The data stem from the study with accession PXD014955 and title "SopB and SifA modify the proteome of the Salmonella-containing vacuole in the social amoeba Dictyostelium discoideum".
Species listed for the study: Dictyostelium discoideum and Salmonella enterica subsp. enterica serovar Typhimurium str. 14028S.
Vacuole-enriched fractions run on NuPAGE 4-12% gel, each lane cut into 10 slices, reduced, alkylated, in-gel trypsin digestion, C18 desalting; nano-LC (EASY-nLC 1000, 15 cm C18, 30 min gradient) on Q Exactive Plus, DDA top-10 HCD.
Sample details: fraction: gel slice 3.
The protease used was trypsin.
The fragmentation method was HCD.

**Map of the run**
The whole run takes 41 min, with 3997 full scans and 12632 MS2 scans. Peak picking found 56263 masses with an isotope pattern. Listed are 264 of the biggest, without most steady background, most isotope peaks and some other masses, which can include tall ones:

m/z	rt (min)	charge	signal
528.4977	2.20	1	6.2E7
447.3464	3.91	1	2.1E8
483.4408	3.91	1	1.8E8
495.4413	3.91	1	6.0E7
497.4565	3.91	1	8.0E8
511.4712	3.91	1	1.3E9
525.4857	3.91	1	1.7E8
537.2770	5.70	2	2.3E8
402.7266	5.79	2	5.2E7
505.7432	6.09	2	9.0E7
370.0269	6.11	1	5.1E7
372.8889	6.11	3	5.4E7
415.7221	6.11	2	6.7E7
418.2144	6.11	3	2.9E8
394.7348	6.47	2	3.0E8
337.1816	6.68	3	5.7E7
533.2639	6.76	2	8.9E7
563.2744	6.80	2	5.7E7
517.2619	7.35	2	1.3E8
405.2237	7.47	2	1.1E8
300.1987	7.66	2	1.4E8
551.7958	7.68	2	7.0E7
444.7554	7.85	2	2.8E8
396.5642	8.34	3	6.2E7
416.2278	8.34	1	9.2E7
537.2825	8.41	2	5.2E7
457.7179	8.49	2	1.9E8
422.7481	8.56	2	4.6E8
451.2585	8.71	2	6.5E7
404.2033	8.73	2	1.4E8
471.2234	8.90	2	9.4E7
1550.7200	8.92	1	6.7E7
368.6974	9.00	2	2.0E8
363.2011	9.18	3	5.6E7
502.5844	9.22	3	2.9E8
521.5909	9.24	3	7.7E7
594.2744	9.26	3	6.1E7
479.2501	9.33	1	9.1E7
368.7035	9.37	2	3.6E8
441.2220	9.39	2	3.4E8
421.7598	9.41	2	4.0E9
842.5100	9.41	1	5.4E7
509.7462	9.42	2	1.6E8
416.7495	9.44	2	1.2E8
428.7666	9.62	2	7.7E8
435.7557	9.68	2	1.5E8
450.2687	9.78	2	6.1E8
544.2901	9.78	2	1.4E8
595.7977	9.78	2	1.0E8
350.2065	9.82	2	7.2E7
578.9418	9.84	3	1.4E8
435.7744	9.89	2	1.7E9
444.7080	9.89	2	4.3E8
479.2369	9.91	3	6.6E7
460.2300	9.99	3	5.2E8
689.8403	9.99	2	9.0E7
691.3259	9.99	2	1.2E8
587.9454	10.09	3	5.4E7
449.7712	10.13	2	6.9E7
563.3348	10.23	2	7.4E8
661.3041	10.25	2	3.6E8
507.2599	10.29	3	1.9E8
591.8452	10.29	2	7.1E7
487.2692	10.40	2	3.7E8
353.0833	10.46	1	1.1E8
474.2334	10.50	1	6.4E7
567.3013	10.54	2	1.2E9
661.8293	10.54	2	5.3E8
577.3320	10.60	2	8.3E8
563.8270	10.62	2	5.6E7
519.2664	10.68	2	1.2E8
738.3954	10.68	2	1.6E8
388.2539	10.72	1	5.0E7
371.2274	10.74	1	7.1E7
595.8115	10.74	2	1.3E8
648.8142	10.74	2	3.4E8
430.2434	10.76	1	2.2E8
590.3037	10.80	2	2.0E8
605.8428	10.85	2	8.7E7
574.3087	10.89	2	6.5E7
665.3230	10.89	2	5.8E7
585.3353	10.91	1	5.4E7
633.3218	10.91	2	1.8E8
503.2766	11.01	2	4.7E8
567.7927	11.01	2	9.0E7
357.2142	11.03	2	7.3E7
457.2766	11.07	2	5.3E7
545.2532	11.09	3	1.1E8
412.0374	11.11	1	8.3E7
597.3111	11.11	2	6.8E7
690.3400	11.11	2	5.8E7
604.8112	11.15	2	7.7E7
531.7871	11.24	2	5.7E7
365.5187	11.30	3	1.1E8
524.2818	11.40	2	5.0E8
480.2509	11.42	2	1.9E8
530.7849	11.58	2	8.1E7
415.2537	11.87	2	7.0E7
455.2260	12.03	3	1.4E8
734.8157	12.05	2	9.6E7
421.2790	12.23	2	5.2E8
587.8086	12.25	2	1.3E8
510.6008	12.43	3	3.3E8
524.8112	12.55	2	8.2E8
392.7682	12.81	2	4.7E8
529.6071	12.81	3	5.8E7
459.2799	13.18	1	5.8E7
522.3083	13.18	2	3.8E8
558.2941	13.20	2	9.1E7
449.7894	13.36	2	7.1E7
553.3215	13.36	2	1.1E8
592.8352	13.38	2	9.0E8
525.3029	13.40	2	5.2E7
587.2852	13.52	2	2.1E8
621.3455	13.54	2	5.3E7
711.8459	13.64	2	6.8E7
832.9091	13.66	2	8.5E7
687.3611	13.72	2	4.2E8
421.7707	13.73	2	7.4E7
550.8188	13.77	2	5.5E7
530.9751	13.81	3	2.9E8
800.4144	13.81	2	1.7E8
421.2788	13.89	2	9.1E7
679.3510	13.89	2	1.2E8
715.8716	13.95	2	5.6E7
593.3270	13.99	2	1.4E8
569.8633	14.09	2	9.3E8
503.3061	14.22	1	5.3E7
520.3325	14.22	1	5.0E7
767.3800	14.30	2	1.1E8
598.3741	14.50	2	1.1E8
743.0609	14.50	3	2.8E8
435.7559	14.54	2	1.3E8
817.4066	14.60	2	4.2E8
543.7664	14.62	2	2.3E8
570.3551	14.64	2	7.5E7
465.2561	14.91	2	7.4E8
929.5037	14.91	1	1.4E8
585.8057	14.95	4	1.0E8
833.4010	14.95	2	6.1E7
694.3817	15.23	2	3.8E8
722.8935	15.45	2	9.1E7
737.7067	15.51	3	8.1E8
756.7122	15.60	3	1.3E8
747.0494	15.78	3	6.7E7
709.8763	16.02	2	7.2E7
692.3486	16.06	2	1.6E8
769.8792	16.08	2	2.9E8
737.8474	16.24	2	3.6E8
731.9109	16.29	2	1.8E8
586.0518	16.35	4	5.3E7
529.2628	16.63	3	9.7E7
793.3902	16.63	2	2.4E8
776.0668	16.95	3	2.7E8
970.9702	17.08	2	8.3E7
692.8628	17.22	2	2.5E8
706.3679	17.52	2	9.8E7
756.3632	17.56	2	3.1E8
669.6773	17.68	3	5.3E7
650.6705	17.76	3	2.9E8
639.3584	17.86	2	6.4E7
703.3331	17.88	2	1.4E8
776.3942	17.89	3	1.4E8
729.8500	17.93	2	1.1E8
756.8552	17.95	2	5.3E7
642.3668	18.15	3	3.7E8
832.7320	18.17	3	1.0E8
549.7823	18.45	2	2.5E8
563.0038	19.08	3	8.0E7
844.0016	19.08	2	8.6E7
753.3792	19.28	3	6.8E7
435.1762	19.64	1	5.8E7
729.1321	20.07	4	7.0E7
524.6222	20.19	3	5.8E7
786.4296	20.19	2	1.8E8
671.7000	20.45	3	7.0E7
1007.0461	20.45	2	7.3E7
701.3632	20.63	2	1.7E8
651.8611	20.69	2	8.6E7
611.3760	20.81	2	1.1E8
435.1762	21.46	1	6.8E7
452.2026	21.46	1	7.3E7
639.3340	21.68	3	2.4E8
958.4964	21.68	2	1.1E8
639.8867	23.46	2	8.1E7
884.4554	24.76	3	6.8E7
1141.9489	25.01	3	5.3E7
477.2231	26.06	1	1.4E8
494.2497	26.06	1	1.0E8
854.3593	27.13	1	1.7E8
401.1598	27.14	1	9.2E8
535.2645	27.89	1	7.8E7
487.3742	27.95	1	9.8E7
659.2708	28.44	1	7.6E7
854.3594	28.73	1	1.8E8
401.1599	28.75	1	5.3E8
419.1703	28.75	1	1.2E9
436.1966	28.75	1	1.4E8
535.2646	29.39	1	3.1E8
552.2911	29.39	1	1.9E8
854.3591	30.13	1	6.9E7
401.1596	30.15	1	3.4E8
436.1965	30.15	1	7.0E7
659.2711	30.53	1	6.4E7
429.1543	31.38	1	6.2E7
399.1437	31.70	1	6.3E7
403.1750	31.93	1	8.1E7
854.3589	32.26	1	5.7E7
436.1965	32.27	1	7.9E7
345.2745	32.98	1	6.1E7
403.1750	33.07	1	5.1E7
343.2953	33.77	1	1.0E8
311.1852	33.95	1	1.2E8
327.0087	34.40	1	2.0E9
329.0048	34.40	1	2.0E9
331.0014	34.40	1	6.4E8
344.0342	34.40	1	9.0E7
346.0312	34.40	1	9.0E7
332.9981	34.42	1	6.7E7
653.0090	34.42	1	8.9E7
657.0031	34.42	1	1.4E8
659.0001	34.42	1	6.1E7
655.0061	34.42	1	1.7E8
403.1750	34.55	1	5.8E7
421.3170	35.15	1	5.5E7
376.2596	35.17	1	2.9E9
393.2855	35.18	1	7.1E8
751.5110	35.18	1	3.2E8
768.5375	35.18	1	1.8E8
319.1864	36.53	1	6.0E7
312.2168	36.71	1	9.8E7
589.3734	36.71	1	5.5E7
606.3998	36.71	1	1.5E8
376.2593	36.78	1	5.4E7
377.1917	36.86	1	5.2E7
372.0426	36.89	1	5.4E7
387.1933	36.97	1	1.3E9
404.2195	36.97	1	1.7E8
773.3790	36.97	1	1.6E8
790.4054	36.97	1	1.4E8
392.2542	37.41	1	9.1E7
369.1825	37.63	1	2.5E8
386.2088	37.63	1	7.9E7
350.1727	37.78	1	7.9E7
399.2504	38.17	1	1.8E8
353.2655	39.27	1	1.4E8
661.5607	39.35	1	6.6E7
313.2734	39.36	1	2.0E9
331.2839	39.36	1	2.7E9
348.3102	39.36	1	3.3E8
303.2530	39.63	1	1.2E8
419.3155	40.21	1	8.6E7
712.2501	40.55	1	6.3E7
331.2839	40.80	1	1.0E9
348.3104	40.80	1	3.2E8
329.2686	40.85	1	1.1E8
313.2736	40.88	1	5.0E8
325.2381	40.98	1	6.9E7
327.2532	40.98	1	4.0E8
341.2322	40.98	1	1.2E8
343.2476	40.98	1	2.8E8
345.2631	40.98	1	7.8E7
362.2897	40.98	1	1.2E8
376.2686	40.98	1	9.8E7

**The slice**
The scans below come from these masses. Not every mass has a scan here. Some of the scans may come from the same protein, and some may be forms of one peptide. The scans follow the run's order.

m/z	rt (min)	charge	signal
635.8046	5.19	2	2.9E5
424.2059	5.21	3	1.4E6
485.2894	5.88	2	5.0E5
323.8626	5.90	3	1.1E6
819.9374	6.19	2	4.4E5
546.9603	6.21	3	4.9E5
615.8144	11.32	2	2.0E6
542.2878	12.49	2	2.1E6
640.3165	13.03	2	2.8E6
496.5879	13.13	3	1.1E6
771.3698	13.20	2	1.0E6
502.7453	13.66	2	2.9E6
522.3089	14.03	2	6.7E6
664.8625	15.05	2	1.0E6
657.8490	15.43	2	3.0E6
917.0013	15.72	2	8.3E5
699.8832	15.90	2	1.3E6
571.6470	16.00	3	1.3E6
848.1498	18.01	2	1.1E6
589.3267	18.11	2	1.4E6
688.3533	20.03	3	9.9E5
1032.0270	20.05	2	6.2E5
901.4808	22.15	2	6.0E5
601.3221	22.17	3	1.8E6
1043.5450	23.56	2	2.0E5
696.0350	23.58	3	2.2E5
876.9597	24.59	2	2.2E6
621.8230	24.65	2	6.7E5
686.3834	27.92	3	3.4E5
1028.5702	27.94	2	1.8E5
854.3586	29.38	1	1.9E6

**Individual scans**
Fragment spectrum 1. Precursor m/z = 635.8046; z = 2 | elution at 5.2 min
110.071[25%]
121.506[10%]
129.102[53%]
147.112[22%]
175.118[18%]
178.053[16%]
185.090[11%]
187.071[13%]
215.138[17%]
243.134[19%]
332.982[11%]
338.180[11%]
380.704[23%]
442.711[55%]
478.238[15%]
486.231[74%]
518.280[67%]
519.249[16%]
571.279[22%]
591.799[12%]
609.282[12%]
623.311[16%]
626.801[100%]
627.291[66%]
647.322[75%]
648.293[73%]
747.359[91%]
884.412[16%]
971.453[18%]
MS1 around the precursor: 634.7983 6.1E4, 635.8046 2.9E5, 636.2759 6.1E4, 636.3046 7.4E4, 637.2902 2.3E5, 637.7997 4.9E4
Top hit: EGLSHVESQER, 99%
From: Talin-A (talA, P0CE95)
Peaks accounted for:
Imm-H 110.071
y1+ 175.118
b2+ 187.071
LSH internal 338.180
y7++ 442.711
y8++ 486.231
y4+ 519.249
y10++ 571.279
b6+ 623.311
prec-H2O++ 626.801
prec-NH3++ 627.291
y5+ 648.293
y6+ 747.359
y7+ 884.412
y8+ 971.453

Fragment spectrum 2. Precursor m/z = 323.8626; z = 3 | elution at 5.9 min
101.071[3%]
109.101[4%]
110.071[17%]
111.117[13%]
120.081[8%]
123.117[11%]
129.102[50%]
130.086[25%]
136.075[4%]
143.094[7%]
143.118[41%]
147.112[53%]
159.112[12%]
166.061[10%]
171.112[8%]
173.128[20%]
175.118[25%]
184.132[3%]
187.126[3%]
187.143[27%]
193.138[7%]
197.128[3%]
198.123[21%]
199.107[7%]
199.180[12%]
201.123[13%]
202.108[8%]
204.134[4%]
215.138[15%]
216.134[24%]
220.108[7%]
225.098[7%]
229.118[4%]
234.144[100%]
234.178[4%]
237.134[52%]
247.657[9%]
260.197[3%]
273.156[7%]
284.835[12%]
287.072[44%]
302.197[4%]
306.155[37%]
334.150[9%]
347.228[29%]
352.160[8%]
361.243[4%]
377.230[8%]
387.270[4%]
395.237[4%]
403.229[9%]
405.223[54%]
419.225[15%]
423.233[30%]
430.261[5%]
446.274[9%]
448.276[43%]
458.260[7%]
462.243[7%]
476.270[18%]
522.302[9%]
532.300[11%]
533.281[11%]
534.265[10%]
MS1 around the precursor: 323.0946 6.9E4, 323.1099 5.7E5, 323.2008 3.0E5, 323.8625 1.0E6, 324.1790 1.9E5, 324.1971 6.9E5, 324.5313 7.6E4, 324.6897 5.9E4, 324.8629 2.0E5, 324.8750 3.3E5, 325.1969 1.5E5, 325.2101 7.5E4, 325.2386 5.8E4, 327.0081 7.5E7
Top hit: VHSVVTLSK, 99%
From: Talin-A (talA, P0CE95)
Peaks accounted for:
Imm-H 110.071
y1-H2O+ 129.102
y1-NH3+ 130.086
y1+ 147.112
VT-CO internal 173.128
TL-CO internal 187.143
TL-H2O internal 197.128
VT internal 201.123
TL internal 215.138
y2-H2O+ 216.134
HS internal 225.098
y2+ 234.144
b2+ 237.134
b3-H2O+ 306.155
y3+ 347.228
a4+ 395.237
b8-H2O++ 403.229
b4-H2O+ 405.223
b4+ 423.233
y4-H2O+ 430.261
y4+ 448.276
b5+ 522.302

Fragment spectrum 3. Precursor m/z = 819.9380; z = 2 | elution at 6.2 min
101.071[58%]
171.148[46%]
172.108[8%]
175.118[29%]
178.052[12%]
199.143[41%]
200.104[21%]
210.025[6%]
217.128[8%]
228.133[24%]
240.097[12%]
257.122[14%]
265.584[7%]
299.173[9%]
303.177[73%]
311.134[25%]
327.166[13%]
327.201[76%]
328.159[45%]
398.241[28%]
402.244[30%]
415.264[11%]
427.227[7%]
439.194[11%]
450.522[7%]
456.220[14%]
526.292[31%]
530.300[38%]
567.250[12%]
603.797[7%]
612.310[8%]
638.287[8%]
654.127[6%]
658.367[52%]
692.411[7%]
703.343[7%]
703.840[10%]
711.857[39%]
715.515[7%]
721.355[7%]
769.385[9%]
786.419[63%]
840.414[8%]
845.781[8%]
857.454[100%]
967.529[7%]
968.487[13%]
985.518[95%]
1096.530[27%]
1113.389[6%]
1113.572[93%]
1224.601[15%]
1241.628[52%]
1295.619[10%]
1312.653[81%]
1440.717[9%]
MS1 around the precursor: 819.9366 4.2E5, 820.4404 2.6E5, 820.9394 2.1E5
Top hit: VVQAQQQAQQQVQR, 99%
From: SAP DNA-binding domain-containing protein (DDB_G0279639, Q54WI5)
Peaks accounted for:
Imm-Q 101.071
a2+ 171.148
QA-CO internal 172.108
y1+ 175.118
b2+ 199.143
QA internal 200.104
VQ internal 228.133
QQ internal 257.122
VQA internal 299.173
y2+ 303.177
b3+ 327.201
QAQ internal 328.159
b4+ 398.241
y3+ 402.244
VQAQ internal 427.227
QAQQ internal 456.220
b5+ 526.292
y4+ 530.300
y5+ 658.367
y6-NH3+ 769.385
y6+ 786.419
y7+ 857.454
y8-NH3+ 968.487
y8+ 985.518
y9-NH3+ 1096.530
y9+ 1113.572
y10-NH3+ 1224.601
y10+ 1241.628
y11+ 1312.653
y12+ 1440.717

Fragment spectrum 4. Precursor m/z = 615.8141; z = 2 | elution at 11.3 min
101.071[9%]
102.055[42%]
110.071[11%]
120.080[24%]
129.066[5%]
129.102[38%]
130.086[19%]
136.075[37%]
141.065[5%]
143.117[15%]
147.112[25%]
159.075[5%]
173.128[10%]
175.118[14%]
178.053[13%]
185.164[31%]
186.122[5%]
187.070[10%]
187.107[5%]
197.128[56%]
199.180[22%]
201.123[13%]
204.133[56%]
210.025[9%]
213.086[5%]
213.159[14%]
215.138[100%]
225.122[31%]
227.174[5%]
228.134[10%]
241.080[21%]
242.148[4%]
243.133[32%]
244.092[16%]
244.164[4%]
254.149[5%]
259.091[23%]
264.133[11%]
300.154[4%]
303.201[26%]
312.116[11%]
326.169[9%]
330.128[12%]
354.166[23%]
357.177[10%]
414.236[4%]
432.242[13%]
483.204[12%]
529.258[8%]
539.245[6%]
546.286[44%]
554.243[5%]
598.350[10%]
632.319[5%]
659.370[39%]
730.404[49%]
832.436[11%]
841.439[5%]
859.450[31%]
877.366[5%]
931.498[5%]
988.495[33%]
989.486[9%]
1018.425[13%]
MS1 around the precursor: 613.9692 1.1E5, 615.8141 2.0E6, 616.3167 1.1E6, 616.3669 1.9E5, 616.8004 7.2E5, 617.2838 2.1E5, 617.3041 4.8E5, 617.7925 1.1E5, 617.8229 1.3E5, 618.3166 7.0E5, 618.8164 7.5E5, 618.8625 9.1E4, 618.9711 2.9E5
Top hit: ELEEALNEVGK, 99%
From: SAP DNA-binding domain-containing protein (DDB_G0279639, Q54WI5)
Peaks accounted for:
a1+ 102.055
y1-H2O+ 129.102
y1-NH3+ 130.086
y1+ 147.112
y2-H2O+ 186.122
y2-NH3+ 187.107
y2+ 204.133
a2+ 215.138
b2-H2O+ 225.122
LN internal 228.134
EE-H2O internal 241.080
b2+ 243.133
NE internal 244.092
EE internal 259.091
y3+ 303.201
EEA-H2O internal 312.116
EEA internal 330.128
b3-H2O+ 354.166
LNE internal 357.177
y4-H2O+ 414.236
y4+ 432.242
b4-H2O+ 483.204
y5-NH3+ 529.258
y5+ 546.286
b5-H2O+ 554.243
y6+ 659.370
y7+ 730.404
y8-H2O+ 841.439
y8+ 859.450
y9+ 988.495

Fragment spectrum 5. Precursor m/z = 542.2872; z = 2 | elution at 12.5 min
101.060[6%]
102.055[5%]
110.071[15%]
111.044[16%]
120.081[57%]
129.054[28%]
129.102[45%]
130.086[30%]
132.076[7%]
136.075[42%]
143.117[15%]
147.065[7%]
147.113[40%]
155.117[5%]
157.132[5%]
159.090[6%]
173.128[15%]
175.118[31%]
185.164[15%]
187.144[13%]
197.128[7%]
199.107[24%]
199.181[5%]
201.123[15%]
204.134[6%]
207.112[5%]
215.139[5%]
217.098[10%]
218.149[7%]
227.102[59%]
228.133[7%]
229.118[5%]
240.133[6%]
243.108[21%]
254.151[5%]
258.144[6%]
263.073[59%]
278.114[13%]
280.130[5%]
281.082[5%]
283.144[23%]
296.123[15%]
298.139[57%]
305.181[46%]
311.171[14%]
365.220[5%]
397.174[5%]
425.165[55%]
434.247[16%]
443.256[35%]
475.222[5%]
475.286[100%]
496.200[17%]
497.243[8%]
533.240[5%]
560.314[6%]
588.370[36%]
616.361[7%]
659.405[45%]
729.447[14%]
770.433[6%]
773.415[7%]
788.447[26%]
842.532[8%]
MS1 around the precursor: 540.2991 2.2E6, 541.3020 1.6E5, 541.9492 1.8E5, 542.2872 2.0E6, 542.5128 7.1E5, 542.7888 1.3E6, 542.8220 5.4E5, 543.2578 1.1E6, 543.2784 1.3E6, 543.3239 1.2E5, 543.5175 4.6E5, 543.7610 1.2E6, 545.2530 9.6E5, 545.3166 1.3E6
Top hit: [Gln->pyro-Glu]-QSPEAIGISAK, 99%
From: Talin-A (talA, P0CE95)
Peaks accounted for:
Imm-E 102.055
y1-H2O+ 129.102
y1-NH3+ 130.086
y1+ 147.113
PE-CO internal 199.107
y2-NH3+ 201.123
y2+ 218.149
PE internal 227.102
GIS-H2O internal 240.133
GIS internal 258.144
b3-H2O+ 278.114
PEA-H2O internal 280.130
b3+ 296.123
PEA internal 298.139
y3+ 305.181
b4+ 425.165
y9-H2O++ 434.247
y9++ 443.256
y5+ 475.286
b5+ 496.200
y6+ 588.370
y7+ 659.405
y8-H2O+ 770.433
y8+ 788.447

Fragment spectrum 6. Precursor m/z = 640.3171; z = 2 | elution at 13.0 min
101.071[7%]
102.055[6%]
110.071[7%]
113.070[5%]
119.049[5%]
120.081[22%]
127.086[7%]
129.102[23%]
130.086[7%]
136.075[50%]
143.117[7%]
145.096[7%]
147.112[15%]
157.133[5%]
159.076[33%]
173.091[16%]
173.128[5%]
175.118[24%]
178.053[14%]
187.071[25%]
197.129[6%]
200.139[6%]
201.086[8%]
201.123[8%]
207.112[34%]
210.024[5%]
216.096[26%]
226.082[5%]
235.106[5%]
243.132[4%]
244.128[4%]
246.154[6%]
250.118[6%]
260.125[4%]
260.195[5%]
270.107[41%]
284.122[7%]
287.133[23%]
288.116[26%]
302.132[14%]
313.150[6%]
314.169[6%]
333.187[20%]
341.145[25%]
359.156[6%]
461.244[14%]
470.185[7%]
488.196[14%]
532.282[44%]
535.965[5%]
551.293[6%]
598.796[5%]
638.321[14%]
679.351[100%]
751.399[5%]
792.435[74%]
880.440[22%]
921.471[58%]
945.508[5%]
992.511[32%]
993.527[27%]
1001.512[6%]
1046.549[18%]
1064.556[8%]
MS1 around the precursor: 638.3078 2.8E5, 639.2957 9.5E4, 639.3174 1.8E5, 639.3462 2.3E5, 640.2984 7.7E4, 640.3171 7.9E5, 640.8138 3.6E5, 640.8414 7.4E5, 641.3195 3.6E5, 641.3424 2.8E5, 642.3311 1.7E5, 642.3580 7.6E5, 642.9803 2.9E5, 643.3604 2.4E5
Top hit: DATAEIFAQSAR, 99%
From: Talin-A (talA, P0CE95)
Peaks accounted for:
Imm-Q 101.071
Imm-E 102.055
Imm-F 120.081
AT-CO internal 145.096
a2+ 159.076
AT internal 173.091
y1+ 175.118
b2+ 187.071
AE internal 201.086
QS internal 216.096
EI internal 243.132
ATA internal 244.128
y2+ 246.154
a3+ 260.125
b3-H2O+ 270.107
TAE-H2O internal 284.122
AQS internal 287.133
b3+ 288.116
TAE internal 302.132
AEI internal 314.169
y3+ 333.187
b4-H2O+ 341.145
b4+ 359.156
y4+ 461.244
b5-H2O+ 470.185
b5+ 488.196
y5+ 532.282
y6+ 679.351
y7+ 792.435
y8+ 921.471
y9+ 992.511

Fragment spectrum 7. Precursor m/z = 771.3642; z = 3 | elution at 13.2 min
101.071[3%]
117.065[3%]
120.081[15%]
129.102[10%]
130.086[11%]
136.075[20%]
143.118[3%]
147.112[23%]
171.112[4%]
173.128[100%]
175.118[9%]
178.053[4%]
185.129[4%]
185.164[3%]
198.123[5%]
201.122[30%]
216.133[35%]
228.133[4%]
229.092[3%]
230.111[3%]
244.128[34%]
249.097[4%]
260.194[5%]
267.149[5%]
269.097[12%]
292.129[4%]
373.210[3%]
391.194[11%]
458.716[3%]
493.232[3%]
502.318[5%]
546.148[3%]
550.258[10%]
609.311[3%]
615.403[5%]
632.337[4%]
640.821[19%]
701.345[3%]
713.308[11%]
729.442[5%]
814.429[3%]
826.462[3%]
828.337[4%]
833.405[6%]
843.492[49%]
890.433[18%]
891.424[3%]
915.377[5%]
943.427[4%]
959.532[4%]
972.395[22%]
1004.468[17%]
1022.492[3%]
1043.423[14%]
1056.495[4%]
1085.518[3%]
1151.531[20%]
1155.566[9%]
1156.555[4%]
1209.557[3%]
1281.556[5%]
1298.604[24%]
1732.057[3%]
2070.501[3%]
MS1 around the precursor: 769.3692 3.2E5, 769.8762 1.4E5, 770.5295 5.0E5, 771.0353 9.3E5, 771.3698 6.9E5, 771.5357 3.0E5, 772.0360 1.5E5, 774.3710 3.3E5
Top hit: YQSEGHQLIVLAGSDYGSGSSR isolated at M+1, 90%
From: Probable cytoplasmic aconitate hydratase (aco1, Q54X73)
Peaks accounted for:
Imm-Q 101.071
Imm-Y 136.075
y1+ 175.118
b2+ 292.129
y5+ 493.232
y6+ 550.258
y7+ 713.308
y8+ 828.337
y9+ 915.377
b8+ 943.427
y10+ 972.395
y11+ 1043.423
b9+ 1056.495
b10+ 1155.566

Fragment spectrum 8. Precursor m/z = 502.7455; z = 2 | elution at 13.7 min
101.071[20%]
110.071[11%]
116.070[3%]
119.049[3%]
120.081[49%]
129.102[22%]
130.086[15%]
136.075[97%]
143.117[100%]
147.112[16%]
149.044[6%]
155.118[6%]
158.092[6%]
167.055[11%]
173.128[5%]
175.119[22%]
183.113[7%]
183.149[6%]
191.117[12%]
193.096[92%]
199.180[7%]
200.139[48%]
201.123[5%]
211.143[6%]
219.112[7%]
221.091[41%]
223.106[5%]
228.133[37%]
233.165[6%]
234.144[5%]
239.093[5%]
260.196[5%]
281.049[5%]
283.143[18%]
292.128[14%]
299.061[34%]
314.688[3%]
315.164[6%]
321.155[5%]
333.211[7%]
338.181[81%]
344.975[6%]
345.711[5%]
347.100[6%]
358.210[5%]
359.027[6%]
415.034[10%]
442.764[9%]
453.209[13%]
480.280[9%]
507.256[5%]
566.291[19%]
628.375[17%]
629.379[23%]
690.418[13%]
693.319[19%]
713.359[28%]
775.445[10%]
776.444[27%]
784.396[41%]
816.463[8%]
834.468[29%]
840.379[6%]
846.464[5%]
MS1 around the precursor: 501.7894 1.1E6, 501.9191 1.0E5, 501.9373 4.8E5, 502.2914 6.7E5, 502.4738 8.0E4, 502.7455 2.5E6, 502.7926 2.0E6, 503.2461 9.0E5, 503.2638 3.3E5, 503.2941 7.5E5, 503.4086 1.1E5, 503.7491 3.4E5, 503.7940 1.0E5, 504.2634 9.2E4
Top hit: GYAFIDYR, 99%
From: SAP DNA-binding domain-containing protein (DDB_G0279639, Q54WI5)
Peaks accounted for:
Imm-F 120.081
Imm-Y 136.075
y1-NH3+ 158.092
y1+ 175.119
AF-CO internal 191.117
a2+ 193.096
AF internal 219.112
b2+ 221.091
b3+ 292.128
y2-NH3+ 321.155
y2+ 338.181
y3+ 453.209
y4+ 566.291
y5+ 713.359
y6+ 784.396

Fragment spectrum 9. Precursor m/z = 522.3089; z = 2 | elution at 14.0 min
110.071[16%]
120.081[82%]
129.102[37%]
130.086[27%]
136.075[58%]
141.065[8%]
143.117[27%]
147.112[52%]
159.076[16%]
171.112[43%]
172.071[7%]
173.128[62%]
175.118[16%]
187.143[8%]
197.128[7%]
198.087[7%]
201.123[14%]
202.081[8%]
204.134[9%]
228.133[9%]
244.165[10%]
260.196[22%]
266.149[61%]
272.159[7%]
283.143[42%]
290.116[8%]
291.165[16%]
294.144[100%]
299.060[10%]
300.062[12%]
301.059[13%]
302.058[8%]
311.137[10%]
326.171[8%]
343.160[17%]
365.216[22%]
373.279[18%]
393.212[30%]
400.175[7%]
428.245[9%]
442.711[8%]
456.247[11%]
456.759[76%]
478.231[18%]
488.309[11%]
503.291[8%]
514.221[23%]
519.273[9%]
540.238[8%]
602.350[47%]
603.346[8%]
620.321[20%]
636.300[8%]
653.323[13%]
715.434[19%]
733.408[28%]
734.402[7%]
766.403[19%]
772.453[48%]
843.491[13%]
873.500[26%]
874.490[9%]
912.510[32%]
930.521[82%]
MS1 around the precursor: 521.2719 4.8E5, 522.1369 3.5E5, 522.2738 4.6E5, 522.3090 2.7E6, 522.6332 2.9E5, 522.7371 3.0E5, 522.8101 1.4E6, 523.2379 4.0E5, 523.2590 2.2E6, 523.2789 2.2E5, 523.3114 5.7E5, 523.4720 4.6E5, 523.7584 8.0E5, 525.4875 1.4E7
Top hit: IGTGINDLLK, 99%
From: Talin-A (talA, P0CE95)
Peaks accounted for:
y1-H2O+ 129.102
y1-NH3+ 130.086
a2+ 143.117
y1+ 147.112
b2+ 171.112
a3+ 244.165
y2+ 260.196
b3+ 272.159
IND internal 343.160
y3+ 373.279
y8-H2O++ 428.245
INDL internal 456.247
y9-H2O++ 456.759
y4+ 488.309
y5+ 602.350
b7-H2O+ 653.323
y6+ 715.434
b8-H2O+ 766.403
y7+ 772.453
y8+ 873.500
y9-H2O+ 912.510
y9+ 930.521

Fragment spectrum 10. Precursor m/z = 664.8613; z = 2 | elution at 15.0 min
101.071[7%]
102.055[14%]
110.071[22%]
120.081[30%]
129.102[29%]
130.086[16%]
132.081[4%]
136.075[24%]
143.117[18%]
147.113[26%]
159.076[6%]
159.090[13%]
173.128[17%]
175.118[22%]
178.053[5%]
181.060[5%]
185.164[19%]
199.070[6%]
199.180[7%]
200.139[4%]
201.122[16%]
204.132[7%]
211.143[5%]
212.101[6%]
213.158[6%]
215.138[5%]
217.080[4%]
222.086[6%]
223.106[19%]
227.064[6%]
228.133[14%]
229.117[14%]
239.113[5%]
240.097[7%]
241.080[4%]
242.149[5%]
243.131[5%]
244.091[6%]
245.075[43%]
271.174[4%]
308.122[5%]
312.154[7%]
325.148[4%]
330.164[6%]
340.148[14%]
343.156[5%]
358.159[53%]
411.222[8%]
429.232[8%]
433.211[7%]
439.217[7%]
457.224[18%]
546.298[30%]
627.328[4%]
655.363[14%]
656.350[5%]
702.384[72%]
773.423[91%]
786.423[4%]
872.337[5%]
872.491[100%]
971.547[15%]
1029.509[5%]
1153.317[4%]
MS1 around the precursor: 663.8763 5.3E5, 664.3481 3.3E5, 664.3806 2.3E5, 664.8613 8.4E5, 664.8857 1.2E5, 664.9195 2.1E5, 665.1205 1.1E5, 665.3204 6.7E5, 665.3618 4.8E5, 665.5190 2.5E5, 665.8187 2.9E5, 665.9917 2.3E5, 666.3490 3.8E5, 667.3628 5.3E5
Top hit: EDLVVAGVLSGNR, 99%
From: Probable cytoplasmic aconitate hydratase (aco1, Q54X73)
Peaks accounted for:
a1+ 102.055
LS-CO internal 173.128
y1+ 175.118
LV-CO internal 185.164
LS internal 201.122
LV internal 213.158
a2+ 217.080
b2-H2O+ 227.064
VAG internal 228.133
DL internal 229.117
b2+ 245.075
a3+ 330.164
b3-H2O+ 340.148
b3+ 358.159
a4+ 429.232
y4+ 433.211
b4-H2O+ 439.217
b4+ 457.224
y5+ 546.298
b6+ 627.328
prec-NH3++ 656.350
y7+ 702.384
y8+ 773.423
y9+ 872.491
y10+ 971.547

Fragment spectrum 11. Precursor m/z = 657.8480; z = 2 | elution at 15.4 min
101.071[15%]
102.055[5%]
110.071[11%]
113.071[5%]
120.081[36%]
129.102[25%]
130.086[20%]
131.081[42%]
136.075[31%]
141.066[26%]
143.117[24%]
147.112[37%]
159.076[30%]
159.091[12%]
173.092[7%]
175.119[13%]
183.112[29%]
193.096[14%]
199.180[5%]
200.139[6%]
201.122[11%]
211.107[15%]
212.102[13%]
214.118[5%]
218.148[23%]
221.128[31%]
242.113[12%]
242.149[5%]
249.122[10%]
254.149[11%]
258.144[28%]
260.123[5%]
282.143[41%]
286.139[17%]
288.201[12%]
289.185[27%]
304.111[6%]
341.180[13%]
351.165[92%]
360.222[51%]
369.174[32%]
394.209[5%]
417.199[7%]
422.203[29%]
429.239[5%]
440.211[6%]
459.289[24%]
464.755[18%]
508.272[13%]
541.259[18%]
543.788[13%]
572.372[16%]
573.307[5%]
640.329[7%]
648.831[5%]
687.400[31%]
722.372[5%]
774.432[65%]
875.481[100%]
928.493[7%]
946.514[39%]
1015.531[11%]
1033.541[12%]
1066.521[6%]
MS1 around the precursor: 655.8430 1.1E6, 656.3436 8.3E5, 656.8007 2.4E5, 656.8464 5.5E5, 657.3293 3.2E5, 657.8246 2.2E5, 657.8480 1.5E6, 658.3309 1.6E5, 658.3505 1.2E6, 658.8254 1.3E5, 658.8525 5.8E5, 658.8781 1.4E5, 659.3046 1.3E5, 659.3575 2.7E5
Top hit: [Gln->pyro-Glu]-QVASATSDLVAAAK, 99%
From: Talin-A (talA, P0CE95)
Peaks accounted for:
Imm-Q 101.071
y1-H2O+ 129.102
y1-NH3+ 130.086
AS-CO internal 131.081
AS-H2O internal 141.066
y1+ 147.112
AS internal 159.076
AT internal 173.092
a2+ 183.112
b2-H2O+ 193.096
y2-H2O+ 200.139
y2-NH3+ 201.122
b2+ 211.107
AAA internal 214.118
y2+ 218.148
SAT-H2O internal 242.113
VAA internal 242.149
a3+ 254.149
VAS internal 258.144
SAT internal 260.123
b3+ 282.143
y3+ 289.185
TSD internal 304.111
a4+ 341.180
b4-H2O+ 351.165
y4+ 360.222
b4+ 369.174
b5-H2O+ 422.203
y9-H2O++ 429.239
b5+ 440.211
y5+ 459.289
y10-H2O++ 464.755
y11-H2O++ 508.272
b6+ 541.259
y12-H2O++ 543.788
y6+ 572.372
y7+ 687.400
y8+ 774.432
y9+ 875.481
y10+ 946.514
y11-H2O+ 1015.531
y11+ 1033.541

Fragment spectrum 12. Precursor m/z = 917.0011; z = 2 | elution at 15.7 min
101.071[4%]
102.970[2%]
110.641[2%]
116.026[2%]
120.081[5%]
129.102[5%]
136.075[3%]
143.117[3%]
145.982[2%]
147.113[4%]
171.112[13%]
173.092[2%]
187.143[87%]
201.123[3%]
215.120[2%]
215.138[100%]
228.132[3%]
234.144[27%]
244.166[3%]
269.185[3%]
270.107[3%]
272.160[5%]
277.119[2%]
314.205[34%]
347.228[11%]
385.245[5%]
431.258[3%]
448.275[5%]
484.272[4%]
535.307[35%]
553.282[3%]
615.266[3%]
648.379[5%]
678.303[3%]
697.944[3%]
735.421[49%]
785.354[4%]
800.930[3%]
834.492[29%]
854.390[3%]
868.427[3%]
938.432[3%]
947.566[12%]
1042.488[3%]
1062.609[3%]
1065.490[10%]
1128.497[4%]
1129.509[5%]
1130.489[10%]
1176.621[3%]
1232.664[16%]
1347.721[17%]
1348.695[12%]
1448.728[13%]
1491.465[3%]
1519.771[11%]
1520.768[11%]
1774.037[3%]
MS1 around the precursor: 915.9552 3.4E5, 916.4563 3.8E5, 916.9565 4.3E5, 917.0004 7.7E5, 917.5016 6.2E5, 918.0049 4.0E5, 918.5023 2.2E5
Top hit: TIVATDGNNLVSISTISK, 99%
From: Talin-A (talA, P0CE95)
Peaks accounted for:
y1-H2O+ 129.102
VA-CO internal 143.117
y1+ 147.113
VA internal 171.112
AT internal 173.092
a2+ 187.143
SI internal 201.123
b2+ 215.138
NL internal 228.132
y2+ 234.144
VAT internal 272.160
b3+ 314.205
y3+ 347.228
b4+ 385.245
y4+ 448.275
y5+ 535.307
y7+ 735.421
y16-H2O++ 800.930
y8+ 834.492
b9-H2O+ 868.427
y9+ 947.566
y12+ 1232.664
y13+ 1347.721
y15+ 1519.771
y15+ isotope 1520.768

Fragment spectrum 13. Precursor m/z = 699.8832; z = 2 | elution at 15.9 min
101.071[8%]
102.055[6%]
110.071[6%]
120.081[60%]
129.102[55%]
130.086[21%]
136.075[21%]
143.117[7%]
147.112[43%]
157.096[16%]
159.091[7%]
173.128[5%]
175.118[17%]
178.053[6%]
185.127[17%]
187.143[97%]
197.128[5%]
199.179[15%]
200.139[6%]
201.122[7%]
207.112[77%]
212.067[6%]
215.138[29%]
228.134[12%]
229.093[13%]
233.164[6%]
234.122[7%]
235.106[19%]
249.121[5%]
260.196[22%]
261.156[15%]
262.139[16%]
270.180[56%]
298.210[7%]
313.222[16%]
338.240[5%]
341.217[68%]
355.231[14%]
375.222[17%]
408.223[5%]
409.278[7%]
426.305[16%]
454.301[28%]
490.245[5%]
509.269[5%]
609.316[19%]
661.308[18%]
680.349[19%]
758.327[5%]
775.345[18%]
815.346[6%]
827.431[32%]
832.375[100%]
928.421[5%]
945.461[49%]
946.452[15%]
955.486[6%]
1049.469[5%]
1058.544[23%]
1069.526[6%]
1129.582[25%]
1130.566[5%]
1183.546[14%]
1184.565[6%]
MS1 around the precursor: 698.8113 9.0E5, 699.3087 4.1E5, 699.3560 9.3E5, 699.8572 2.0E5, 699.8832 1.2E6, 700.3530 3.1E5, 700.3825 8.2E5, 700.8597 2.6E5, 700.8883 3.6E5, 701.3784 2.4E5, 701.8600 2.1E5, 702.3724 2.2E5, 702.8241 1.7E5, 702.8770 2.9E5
Top hit: GVIALLGNGNDDLK, 99%
From: Talin-A (talA, P0CE95)
Peaks accounted for:
a2+ 129.102
y1-NH3+ 130.086
y1+ 147.112
b2+ 157.096
IA internal 185.127
GNG internal 229.093
y2+ 260.196
b3+ 270.180
IAL internal 298.210
a4+ 313.222
b4+ 341.217
ALLG internal 355.231
y3+ 375.222
a5+ 426.305
b5+ 454.301
y4+ 490.245
y6+ 661.308
y7-NH3+ 758.327
y8-NH3+ 815.346
y8+ 832.375
y9+ 945.461
y10+ 1058.544
y11+ 1129.582

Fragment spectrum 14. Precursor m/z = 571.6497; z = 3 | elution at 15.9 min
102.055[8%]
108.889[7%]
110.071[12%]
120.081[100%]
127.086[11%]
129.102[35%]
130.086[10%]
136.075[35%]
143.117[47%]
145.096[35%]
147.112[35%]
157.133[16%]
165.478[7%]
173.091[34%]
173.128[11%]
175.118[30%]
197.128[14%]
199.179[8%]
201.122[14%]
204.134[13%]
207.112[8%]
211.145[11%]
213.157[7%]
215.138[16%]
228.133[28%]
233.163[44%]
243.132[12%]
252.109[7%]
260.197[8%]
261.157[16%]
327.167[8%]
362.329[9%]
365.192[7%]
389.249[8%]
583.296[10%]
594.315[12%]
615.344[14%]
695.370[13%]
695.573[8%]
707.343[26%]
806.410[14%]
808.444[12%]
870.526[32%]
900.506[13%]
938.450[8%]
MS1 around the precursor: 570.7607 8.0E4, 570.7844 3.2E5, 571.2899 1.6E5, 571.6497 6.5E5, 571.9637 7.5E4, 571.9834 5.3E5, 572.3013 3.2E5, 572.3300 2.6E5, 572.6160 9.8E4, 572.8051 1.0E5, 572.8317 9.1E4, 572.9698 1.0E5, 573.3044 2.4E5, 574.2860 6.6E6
Top hit: NHLLDNVVITGNYLK, 99%
From: 4-aminobutyrate aminotransferase (gabT, Q55FI1)
Peaks accounted for:
Imm-H 110.071
y1-H2O+ 129.102
y1-NH3+ 130.086
Imm-Y 136.075
y1+ 147.112
b2+ 252.109
y2+ 260.197
b3+ 365.192
y5+ 594.315
y6+ 695.370
b6+ 707.343
b7+ 806.410
y7+ 808.444

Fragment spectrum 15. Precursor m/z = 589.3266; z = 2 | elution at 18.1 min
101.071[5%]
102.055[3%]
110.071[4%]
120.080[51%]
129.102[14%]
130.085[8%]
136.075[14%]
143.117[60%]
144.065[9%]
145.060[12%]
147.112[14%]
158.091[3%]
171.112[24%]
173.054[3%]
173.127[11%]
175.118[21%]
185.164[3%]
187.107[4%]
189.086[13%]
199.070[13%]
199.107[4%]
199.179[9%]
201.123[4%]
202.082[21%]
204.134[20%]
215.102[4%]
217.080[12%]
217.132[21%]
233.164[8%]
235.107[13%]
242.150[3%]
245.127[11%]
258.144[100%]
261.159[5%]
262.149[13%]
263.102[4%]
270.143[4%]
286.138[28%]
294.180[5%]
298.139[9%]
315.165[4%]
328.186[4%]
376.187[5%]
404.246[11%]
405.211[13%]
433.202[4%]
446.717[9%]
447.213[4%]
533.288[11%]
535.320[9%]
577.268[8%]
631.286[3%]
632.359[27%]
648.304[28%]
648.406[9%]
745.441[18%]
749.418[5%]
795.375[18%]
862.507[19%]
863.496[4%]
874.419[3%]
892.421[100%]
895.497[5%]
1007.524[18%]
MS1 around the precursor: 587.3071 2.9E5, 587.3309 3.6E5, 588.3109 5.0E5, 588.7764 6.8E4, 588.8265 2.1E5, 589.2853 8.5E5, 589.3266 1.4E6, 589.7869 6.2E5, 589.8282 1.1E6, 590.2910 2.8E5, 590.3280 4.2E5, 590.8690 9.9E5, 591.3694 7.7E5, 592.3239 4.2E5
Top hit: GIDFIVESIGK, 99%
From: DeliriumA (dlrA, Q54FR1)
Peaks accounted for:
Imm-E 102.055
Imm-F 120.080
y1-H2O+ 129.102
y1-NH3+ 130.085
a2+ 143.117
y1+ 147.112
b2+ 171.112
SI-CO internal 173.127
y2-NH3+ 187.107
ES-CO internal 189.086
ES-H2O internal 199.070
SI internal 201.123
y2+ 204.134
ES internal 217.080
FI-CO internal 233.164
DF-CO internal 235.107
a3+ 258.144
FI internal 261.159
DF internal 263.102
b3+ 286.138
IDF internal 376.187
y4+ 404.246
a4+ 405.211
b4+ 433.202
y5+ 533.288
y6+ 632.359
y7+ 745.441
y9+ 1007.524

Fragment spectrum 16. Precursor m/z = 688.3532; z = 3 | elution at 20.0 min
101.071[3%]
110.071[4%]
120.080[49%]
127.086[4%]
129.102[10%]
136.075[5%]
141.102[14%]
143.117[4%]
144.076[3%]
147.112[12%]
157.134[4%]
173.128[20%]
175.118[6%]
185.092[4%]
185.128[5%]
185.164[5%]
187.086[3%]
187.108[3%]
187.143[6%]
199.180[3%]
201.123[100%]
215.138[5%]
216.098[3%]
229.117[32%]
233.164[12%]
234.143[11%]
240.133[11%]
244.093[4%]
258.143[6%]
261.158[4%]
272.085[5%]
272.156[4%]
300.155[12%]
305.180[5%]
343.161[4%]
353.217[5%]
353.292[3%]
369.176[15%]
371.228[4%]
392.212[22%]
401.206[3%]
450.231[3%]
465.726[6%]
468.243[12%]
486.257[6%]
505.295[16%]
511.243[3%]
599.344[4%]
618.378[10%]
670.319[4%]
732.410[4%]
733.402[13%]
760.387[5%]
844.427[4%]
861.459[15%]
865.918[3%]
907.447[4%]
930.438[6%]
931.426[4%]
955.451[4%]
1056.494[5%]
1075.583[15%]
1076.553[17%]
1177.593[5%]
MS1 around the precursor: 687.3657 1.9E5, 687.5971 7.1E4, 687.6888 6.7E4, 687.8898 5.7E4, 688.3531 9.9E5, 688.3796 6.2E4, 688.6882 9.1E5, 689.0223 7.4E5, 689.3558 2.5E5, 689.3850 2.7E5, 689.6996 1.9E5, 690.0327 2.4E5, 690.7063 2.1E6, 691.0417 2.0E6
Top hit: DIASVLADTTSQQDILSASK, 99%
From: Talin-A (talA, P0CE95)
Peaks accounted for:
Imm-Q 101.071
y1-H2O+ 129.102
y1+ 147.112
IA-CO internal 157.134
IA internal 185.128
SV internal 187.108
a2+ 201.123
SQ internal 216.098
b2+ 229.117
y2+ 234.143
ASV-H2O internal 240.133
QD internal 244.093
ASV internal 258.143
a3+ 272.156
b3+ 300.155
y3+ 305.180
b4-H2O+ 369.176
IASV internal 371.228
y4+ 392.212
b5-H2O+ 468.243
b5+ 486.257
y5+ 505.295
b6+ 599.344
y6+ 618.378
y7+ 733.402
y8-NH3+ 844.427
y8+ 861.459
y10+ 1076.553
y11+ 1177.593

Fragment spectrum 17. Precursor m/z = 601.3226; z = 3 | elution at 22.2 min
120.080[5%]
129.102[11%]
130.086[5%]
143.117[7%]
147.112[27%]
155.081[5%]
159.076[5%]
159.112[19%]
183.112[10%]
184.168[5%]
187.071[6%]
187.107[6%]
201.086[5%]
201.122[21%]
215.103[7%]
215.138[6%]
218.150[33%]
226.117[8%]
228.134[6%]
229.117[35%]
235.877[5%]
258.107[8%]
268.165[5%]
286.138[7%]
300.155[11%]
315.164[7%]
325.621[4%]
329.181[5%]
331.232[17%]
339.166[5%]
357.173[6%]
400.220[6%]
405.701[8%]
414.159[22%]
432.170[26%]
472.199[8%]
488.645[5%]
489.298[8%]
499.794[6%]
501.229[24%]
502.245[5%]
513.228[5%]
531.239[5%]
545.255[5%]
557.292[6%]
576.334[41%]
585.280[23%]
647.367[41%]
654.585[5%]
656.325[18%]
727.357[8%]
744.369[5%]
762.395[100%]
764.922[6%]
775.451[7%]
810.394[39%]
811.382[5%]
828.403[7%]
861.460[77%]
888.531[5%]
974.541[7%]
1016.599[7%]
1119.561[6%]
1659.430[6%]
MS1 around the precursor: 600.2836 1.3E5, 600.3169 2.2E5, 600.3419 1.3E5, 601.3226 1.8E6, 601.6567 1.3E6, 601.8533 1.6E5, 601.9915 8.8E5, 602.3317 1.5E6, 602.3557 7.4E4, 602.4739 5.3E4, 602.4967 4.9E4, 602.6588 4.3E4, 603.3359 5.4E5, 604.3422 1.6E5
Top hit: LDAEGVAATIVDASSAIAK, 99%
From: Talin-A (talA, P0CE95)
Peaks accounted for:
y1-H2O+ 129.102
y1-NH3+ 130.086
y1+ 147.112
AS internal 159.076
DA internal 187.071
AE internal 201.086
a2+ 201.122
VD internal 215.103
TI internal 215.138
y2+ 218.150
GVA internal 228.134
b2+ 229.117
AEG internal 258.107
EGV internal 286.138
b3+ 300.155
y3+ 331.232
AEGV internal 357.173
y5+ 489.298
a6+ 557.292
y6+ 576.334
b6+ 585.280
y7+ 647.367
b7+ 656.325
b8+ 727.357
y8+ 762.395
b9-H2O+ 810.394
b9+ 828.403
y9+ 861.460
y10+ 974.541
Looks chimeric with: SVQLAIEITTK/2 at m/z 601.85, with b2+ 187.107, b3+ 315.164, y7+ 775.451, y8+ 888.531, y9+ 1016.599

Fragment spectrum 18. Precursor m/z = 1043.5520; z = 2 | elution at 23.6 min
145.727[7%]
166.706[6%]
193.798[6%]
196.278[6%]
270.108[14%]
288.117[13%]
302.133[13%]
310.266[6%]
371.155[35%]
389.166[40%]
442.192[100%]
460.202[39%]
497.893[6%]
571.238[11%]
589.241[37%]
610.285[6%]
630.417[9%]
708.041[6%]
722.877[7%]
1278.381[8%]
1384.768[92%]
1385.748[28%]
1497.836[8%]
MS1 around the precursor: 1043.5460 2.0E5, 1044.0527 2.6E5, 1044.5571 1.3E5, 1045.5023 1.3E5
Top hit: [Acetyl]-SSATAEIPDDLNSLTVVALK, 90%
From: SAP DNA-binding domain-containing protein (DDB_G0279639, Q54WI5)
Peaks accounted for:
b3-H2O+ 270.108
b3+ 288.117
TAE internal 302.133
b4-H2O+ 371.155
b4+ 389.166
b5-H2O+ 442.192
b5+ 460.202
b6-H2O+ 571.238
b6+ 589.241
y6+ 630.417
y13+ 1384.768
y14+ 1497.836

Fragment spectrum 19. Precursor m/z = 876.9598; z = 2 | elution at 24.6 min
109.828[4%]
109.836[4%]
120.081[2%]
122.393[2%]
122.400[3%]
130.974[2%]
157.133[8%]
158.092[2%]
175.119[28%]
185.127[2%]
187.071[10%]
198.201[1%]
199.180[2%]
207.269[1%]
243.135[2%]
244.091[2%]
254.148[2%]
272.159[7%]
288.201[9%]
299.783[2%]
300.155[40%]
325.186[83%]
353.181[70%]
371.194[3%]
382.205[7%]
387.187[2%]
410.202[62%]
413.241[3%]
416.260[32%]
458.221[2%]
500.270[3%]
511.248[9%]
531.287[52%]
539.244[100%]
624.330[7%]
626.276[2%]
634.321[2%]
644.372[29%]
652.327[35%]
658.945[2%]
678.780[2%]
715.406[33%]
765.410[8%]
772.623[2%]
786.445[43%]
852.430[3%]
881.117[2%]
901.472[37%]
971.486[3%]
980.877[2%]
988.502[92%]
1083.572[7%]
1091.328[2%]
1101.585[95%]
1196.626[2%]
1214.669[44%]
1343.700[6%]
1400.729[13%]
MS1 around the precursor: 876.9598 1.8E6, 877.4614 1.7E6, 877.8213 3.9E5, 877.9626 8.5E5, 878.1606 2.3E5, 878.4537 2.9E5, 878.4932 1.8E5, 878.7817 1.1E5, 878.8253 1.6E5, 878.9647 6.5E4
Top hit: [Gln->pyro-Glu]-QGAIGEILSDAAIDQIR, 99%
From: Talin-A (talA, P0CE95)
Peaks accounted for:
AI-CO internal 157.133
y1-NH3+ 158.092
y1+ 175.119
AI internal 185.127
GE internal 187.071
EI internal 243.135
DQ internal 244.091
y2+ 288.201
IGE internal 300.155
a4+ 325.186
b4+ 353.181
AIGE internal 371.194
a5+ 382.205
LSDA internal 387.187
b5+ 410.202
IGEI internal 413.241
y3+ 416.260
a6+ 511.248
y4+ 531.287
b6+ 539.244
a7+ 624.330
b7-H2O+ 634.321
y5+ 644.372
b7+ 652.327
y6+ 715.406
b8+ 765.410
y7+ 786.445
y8+ 901.472
y9+ 988.502
y10-H2O+ 1083.572
y10+ 1101.585
y11+ 1214.669
y12+ 1343.700
y13+ 1400.729

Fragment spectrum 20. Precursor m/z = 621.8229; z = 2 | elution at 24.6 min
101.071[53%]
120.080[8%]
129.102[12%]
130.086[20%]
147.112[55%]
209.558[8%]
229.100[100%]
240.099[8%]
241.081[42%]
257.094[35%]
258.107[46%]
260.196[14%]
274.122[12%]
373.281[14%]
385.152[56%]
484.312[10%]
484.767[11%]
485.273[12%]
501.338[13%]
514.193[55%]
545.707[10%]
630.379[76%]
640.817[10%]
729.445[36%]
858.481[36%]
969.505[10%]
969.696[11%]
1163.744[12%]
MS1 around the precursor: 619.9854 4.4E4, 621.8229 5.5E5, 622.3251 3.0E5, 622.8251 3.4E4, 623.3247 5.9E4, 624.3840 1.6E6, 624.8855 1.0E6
Top hit: C[Pyro-carbamidomethyl]LQEVEQLIK, 75%
From: 4-aminobutyrate aminotransferase (gabT, Q55FI1), if the peptide is right
Peaks accounted for:
Imm-Q 101.071
y1-H2O+ 129.102
y1-NH3+ 130.086
y1+ 147.112
a2+ 229.100
QE-H2O internal 240.099
b2+ 257.094
QE internal 258.107
y2+ 260.196
y3+ 373.281
b3+ 385.152
y4-NH3+ 484.312
y8-H2O++ 484.767
y8-H2O++ isotope 485.273
y4+ 501.338
b4+ 514.193
y5+ 630.379
y6+ 729.445
y7+ 858.481

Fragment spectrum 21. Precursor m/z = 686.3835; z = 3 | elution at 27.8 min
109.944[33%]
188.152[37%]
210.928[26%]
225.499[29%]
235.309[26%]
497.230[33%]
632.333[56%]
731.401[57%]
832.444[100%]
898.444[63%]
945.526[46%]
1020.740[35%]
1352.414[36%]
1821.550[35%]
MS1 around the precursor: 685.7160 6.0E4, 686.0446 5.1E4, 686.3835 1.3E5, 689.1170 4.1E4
Top hit: LPDIATATDLVLTVTNELR isolated at M+2, 90%
From: Probable cytoplasmic aconitate hydratase (aco1, Q54X73)
Peaks accounted for:
y5+ 632.333
y6+ 731.401
y7+ 832.444
b9+ 898.444
y8+ 945.526

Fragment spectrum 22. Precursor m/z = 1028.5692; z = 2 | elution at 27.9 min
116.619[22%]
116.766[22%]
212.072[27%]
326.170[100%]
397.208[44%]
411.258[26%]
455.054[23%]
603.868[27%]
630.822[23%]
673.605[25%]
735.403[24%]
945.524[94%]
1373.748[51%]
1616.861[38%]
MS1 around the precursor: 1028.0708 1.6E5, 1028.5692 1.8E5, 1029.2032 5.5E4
Top hit: LPDIATATDLVLTVTNELR isolated at M+1, 60%
From: Probable cytoplasmic aconitate hydratase (aco1, Q54X73), if the peptide is right
Peaks accounted for:
b3+ 326.170
PDIA internal 397.208
y8+ 945.524
y12+ 1373.748
y15+ 1616.861

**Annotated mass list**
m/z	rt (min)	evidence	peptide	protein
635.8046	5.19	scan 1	EGLSHVESQER	talA
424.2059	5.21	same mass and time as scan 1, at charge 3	EGLSHVESQER	talA
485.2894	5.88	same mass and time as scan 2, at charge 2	VHSVVTLSK	talA
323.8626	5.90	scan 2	VHSVVTLSK	talA
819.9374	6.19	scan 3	VVQAQQQAQQQVQR	SAP DNA-binding domain-containing protein (Q54WI5)
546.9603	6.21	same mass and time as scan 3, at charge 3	VVQAQQQAQQQVQR	SAP DNA-binding domain-containing protein (Q54WI5)
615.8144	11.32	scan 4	ELEEALNEVGK	SAP DNA-binding domain-containing protein (Q54WI5)
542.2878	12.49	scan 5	[Gln->pyro-Glu]-QSPEAIGISAK	talA
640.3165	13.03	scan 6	DATAEIFAQSAR	talA
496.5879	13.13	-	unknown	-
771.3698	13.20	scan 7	YQSEGHQLIVLAGSDYGSGSSR isolated at M+1	aco1
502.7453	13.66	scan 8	GYAFIDYR	SAP DNA-binding domain-containing protein (Q54WI5)
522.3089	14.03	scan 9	IGTGINDLLK	talA
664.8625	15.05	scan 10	EDLVVAGVLSGNR	aco1
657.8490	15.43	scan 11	[Gln->pyro-Glu]-QVASATSDLVAAAK	talA
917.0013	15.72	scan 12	TIVATDGNNLVSISTISK	talA
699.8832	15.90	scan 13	GVIALLGNGNDDLK	talA
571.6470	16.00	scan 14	NHLLDNVVITGNYLK	gabT
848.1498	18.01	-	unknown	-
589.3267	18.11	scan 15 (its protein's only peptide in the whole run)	GIDFIVESIGK	dlrA (rests on one peptide)
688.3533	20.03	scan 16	DIASVLADTTSQQDILSASK	talA
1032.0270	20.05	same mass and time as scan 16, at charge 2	DIASVLADTTSQQDILSASK	talA
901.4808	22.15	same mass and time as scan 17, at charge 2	LDAEGVAATIVDASSAIAK	talA
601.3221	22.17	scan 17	LDAEGVAATIVDASSAIAK	talA
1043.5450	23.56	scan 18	[Acetyl]-SSATAEIPDDLNSLTVVALK	SAP DNA-binding domain-containing protein (Q54WI5)
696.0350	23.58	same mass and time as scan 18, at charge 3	[Acetyl]-SSATAEIPDDLNSLTVVALK	SAP DNA-binding domain-containing protein (Q54WI5)
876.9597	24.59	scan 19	[Gln->pyro-Glu]-QGAIGEILSDAAIDQIR	talA
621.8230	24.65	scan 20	C[Pyro-carbamidomethyl]LQEVEQLIK (uncertain)	gabT, if the peptide is right
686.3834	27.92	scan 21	LPDIATATDLVLTVTNELR isolated at M+2	aco1
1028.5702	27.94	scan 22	LPDIATATDLVLTVTNELR isolated at M+1 (uncertain)	aco1, if the peptide is right
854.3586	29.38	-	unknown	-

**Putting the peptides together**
- Scans 1, 2, 5, 6, 9, 11, 12, 13, 16, 17 and 19: 11 peptides of Talin-A (talA, P0CE95). These scans cover residues 1639-1649, 1657-1666, 1670-1680, 1818-1835, 1917-1933, 2022-2041, 2124-2135, 2175-2188, 2231-2239, 2294-2312 and 2421-2434 of its 2492 residues.
- Scans 3, 4, 8 and 18: 4 peptides of SAP DNA-binding domain-containing protein (DDB_G0279639, Q54WI5). These scans cover residues 2-21, 342-352, 442-449 and 787-800 of its 1009 residues.
- Scans 7, 10 and 21: 3 peptides of Probable cytoplasmic aconitate hydratase (aco1, Q54X73). These scans cover residues 253-271, 525-537 and 761-782 of its 894 residues. Scan 22 may belong here too.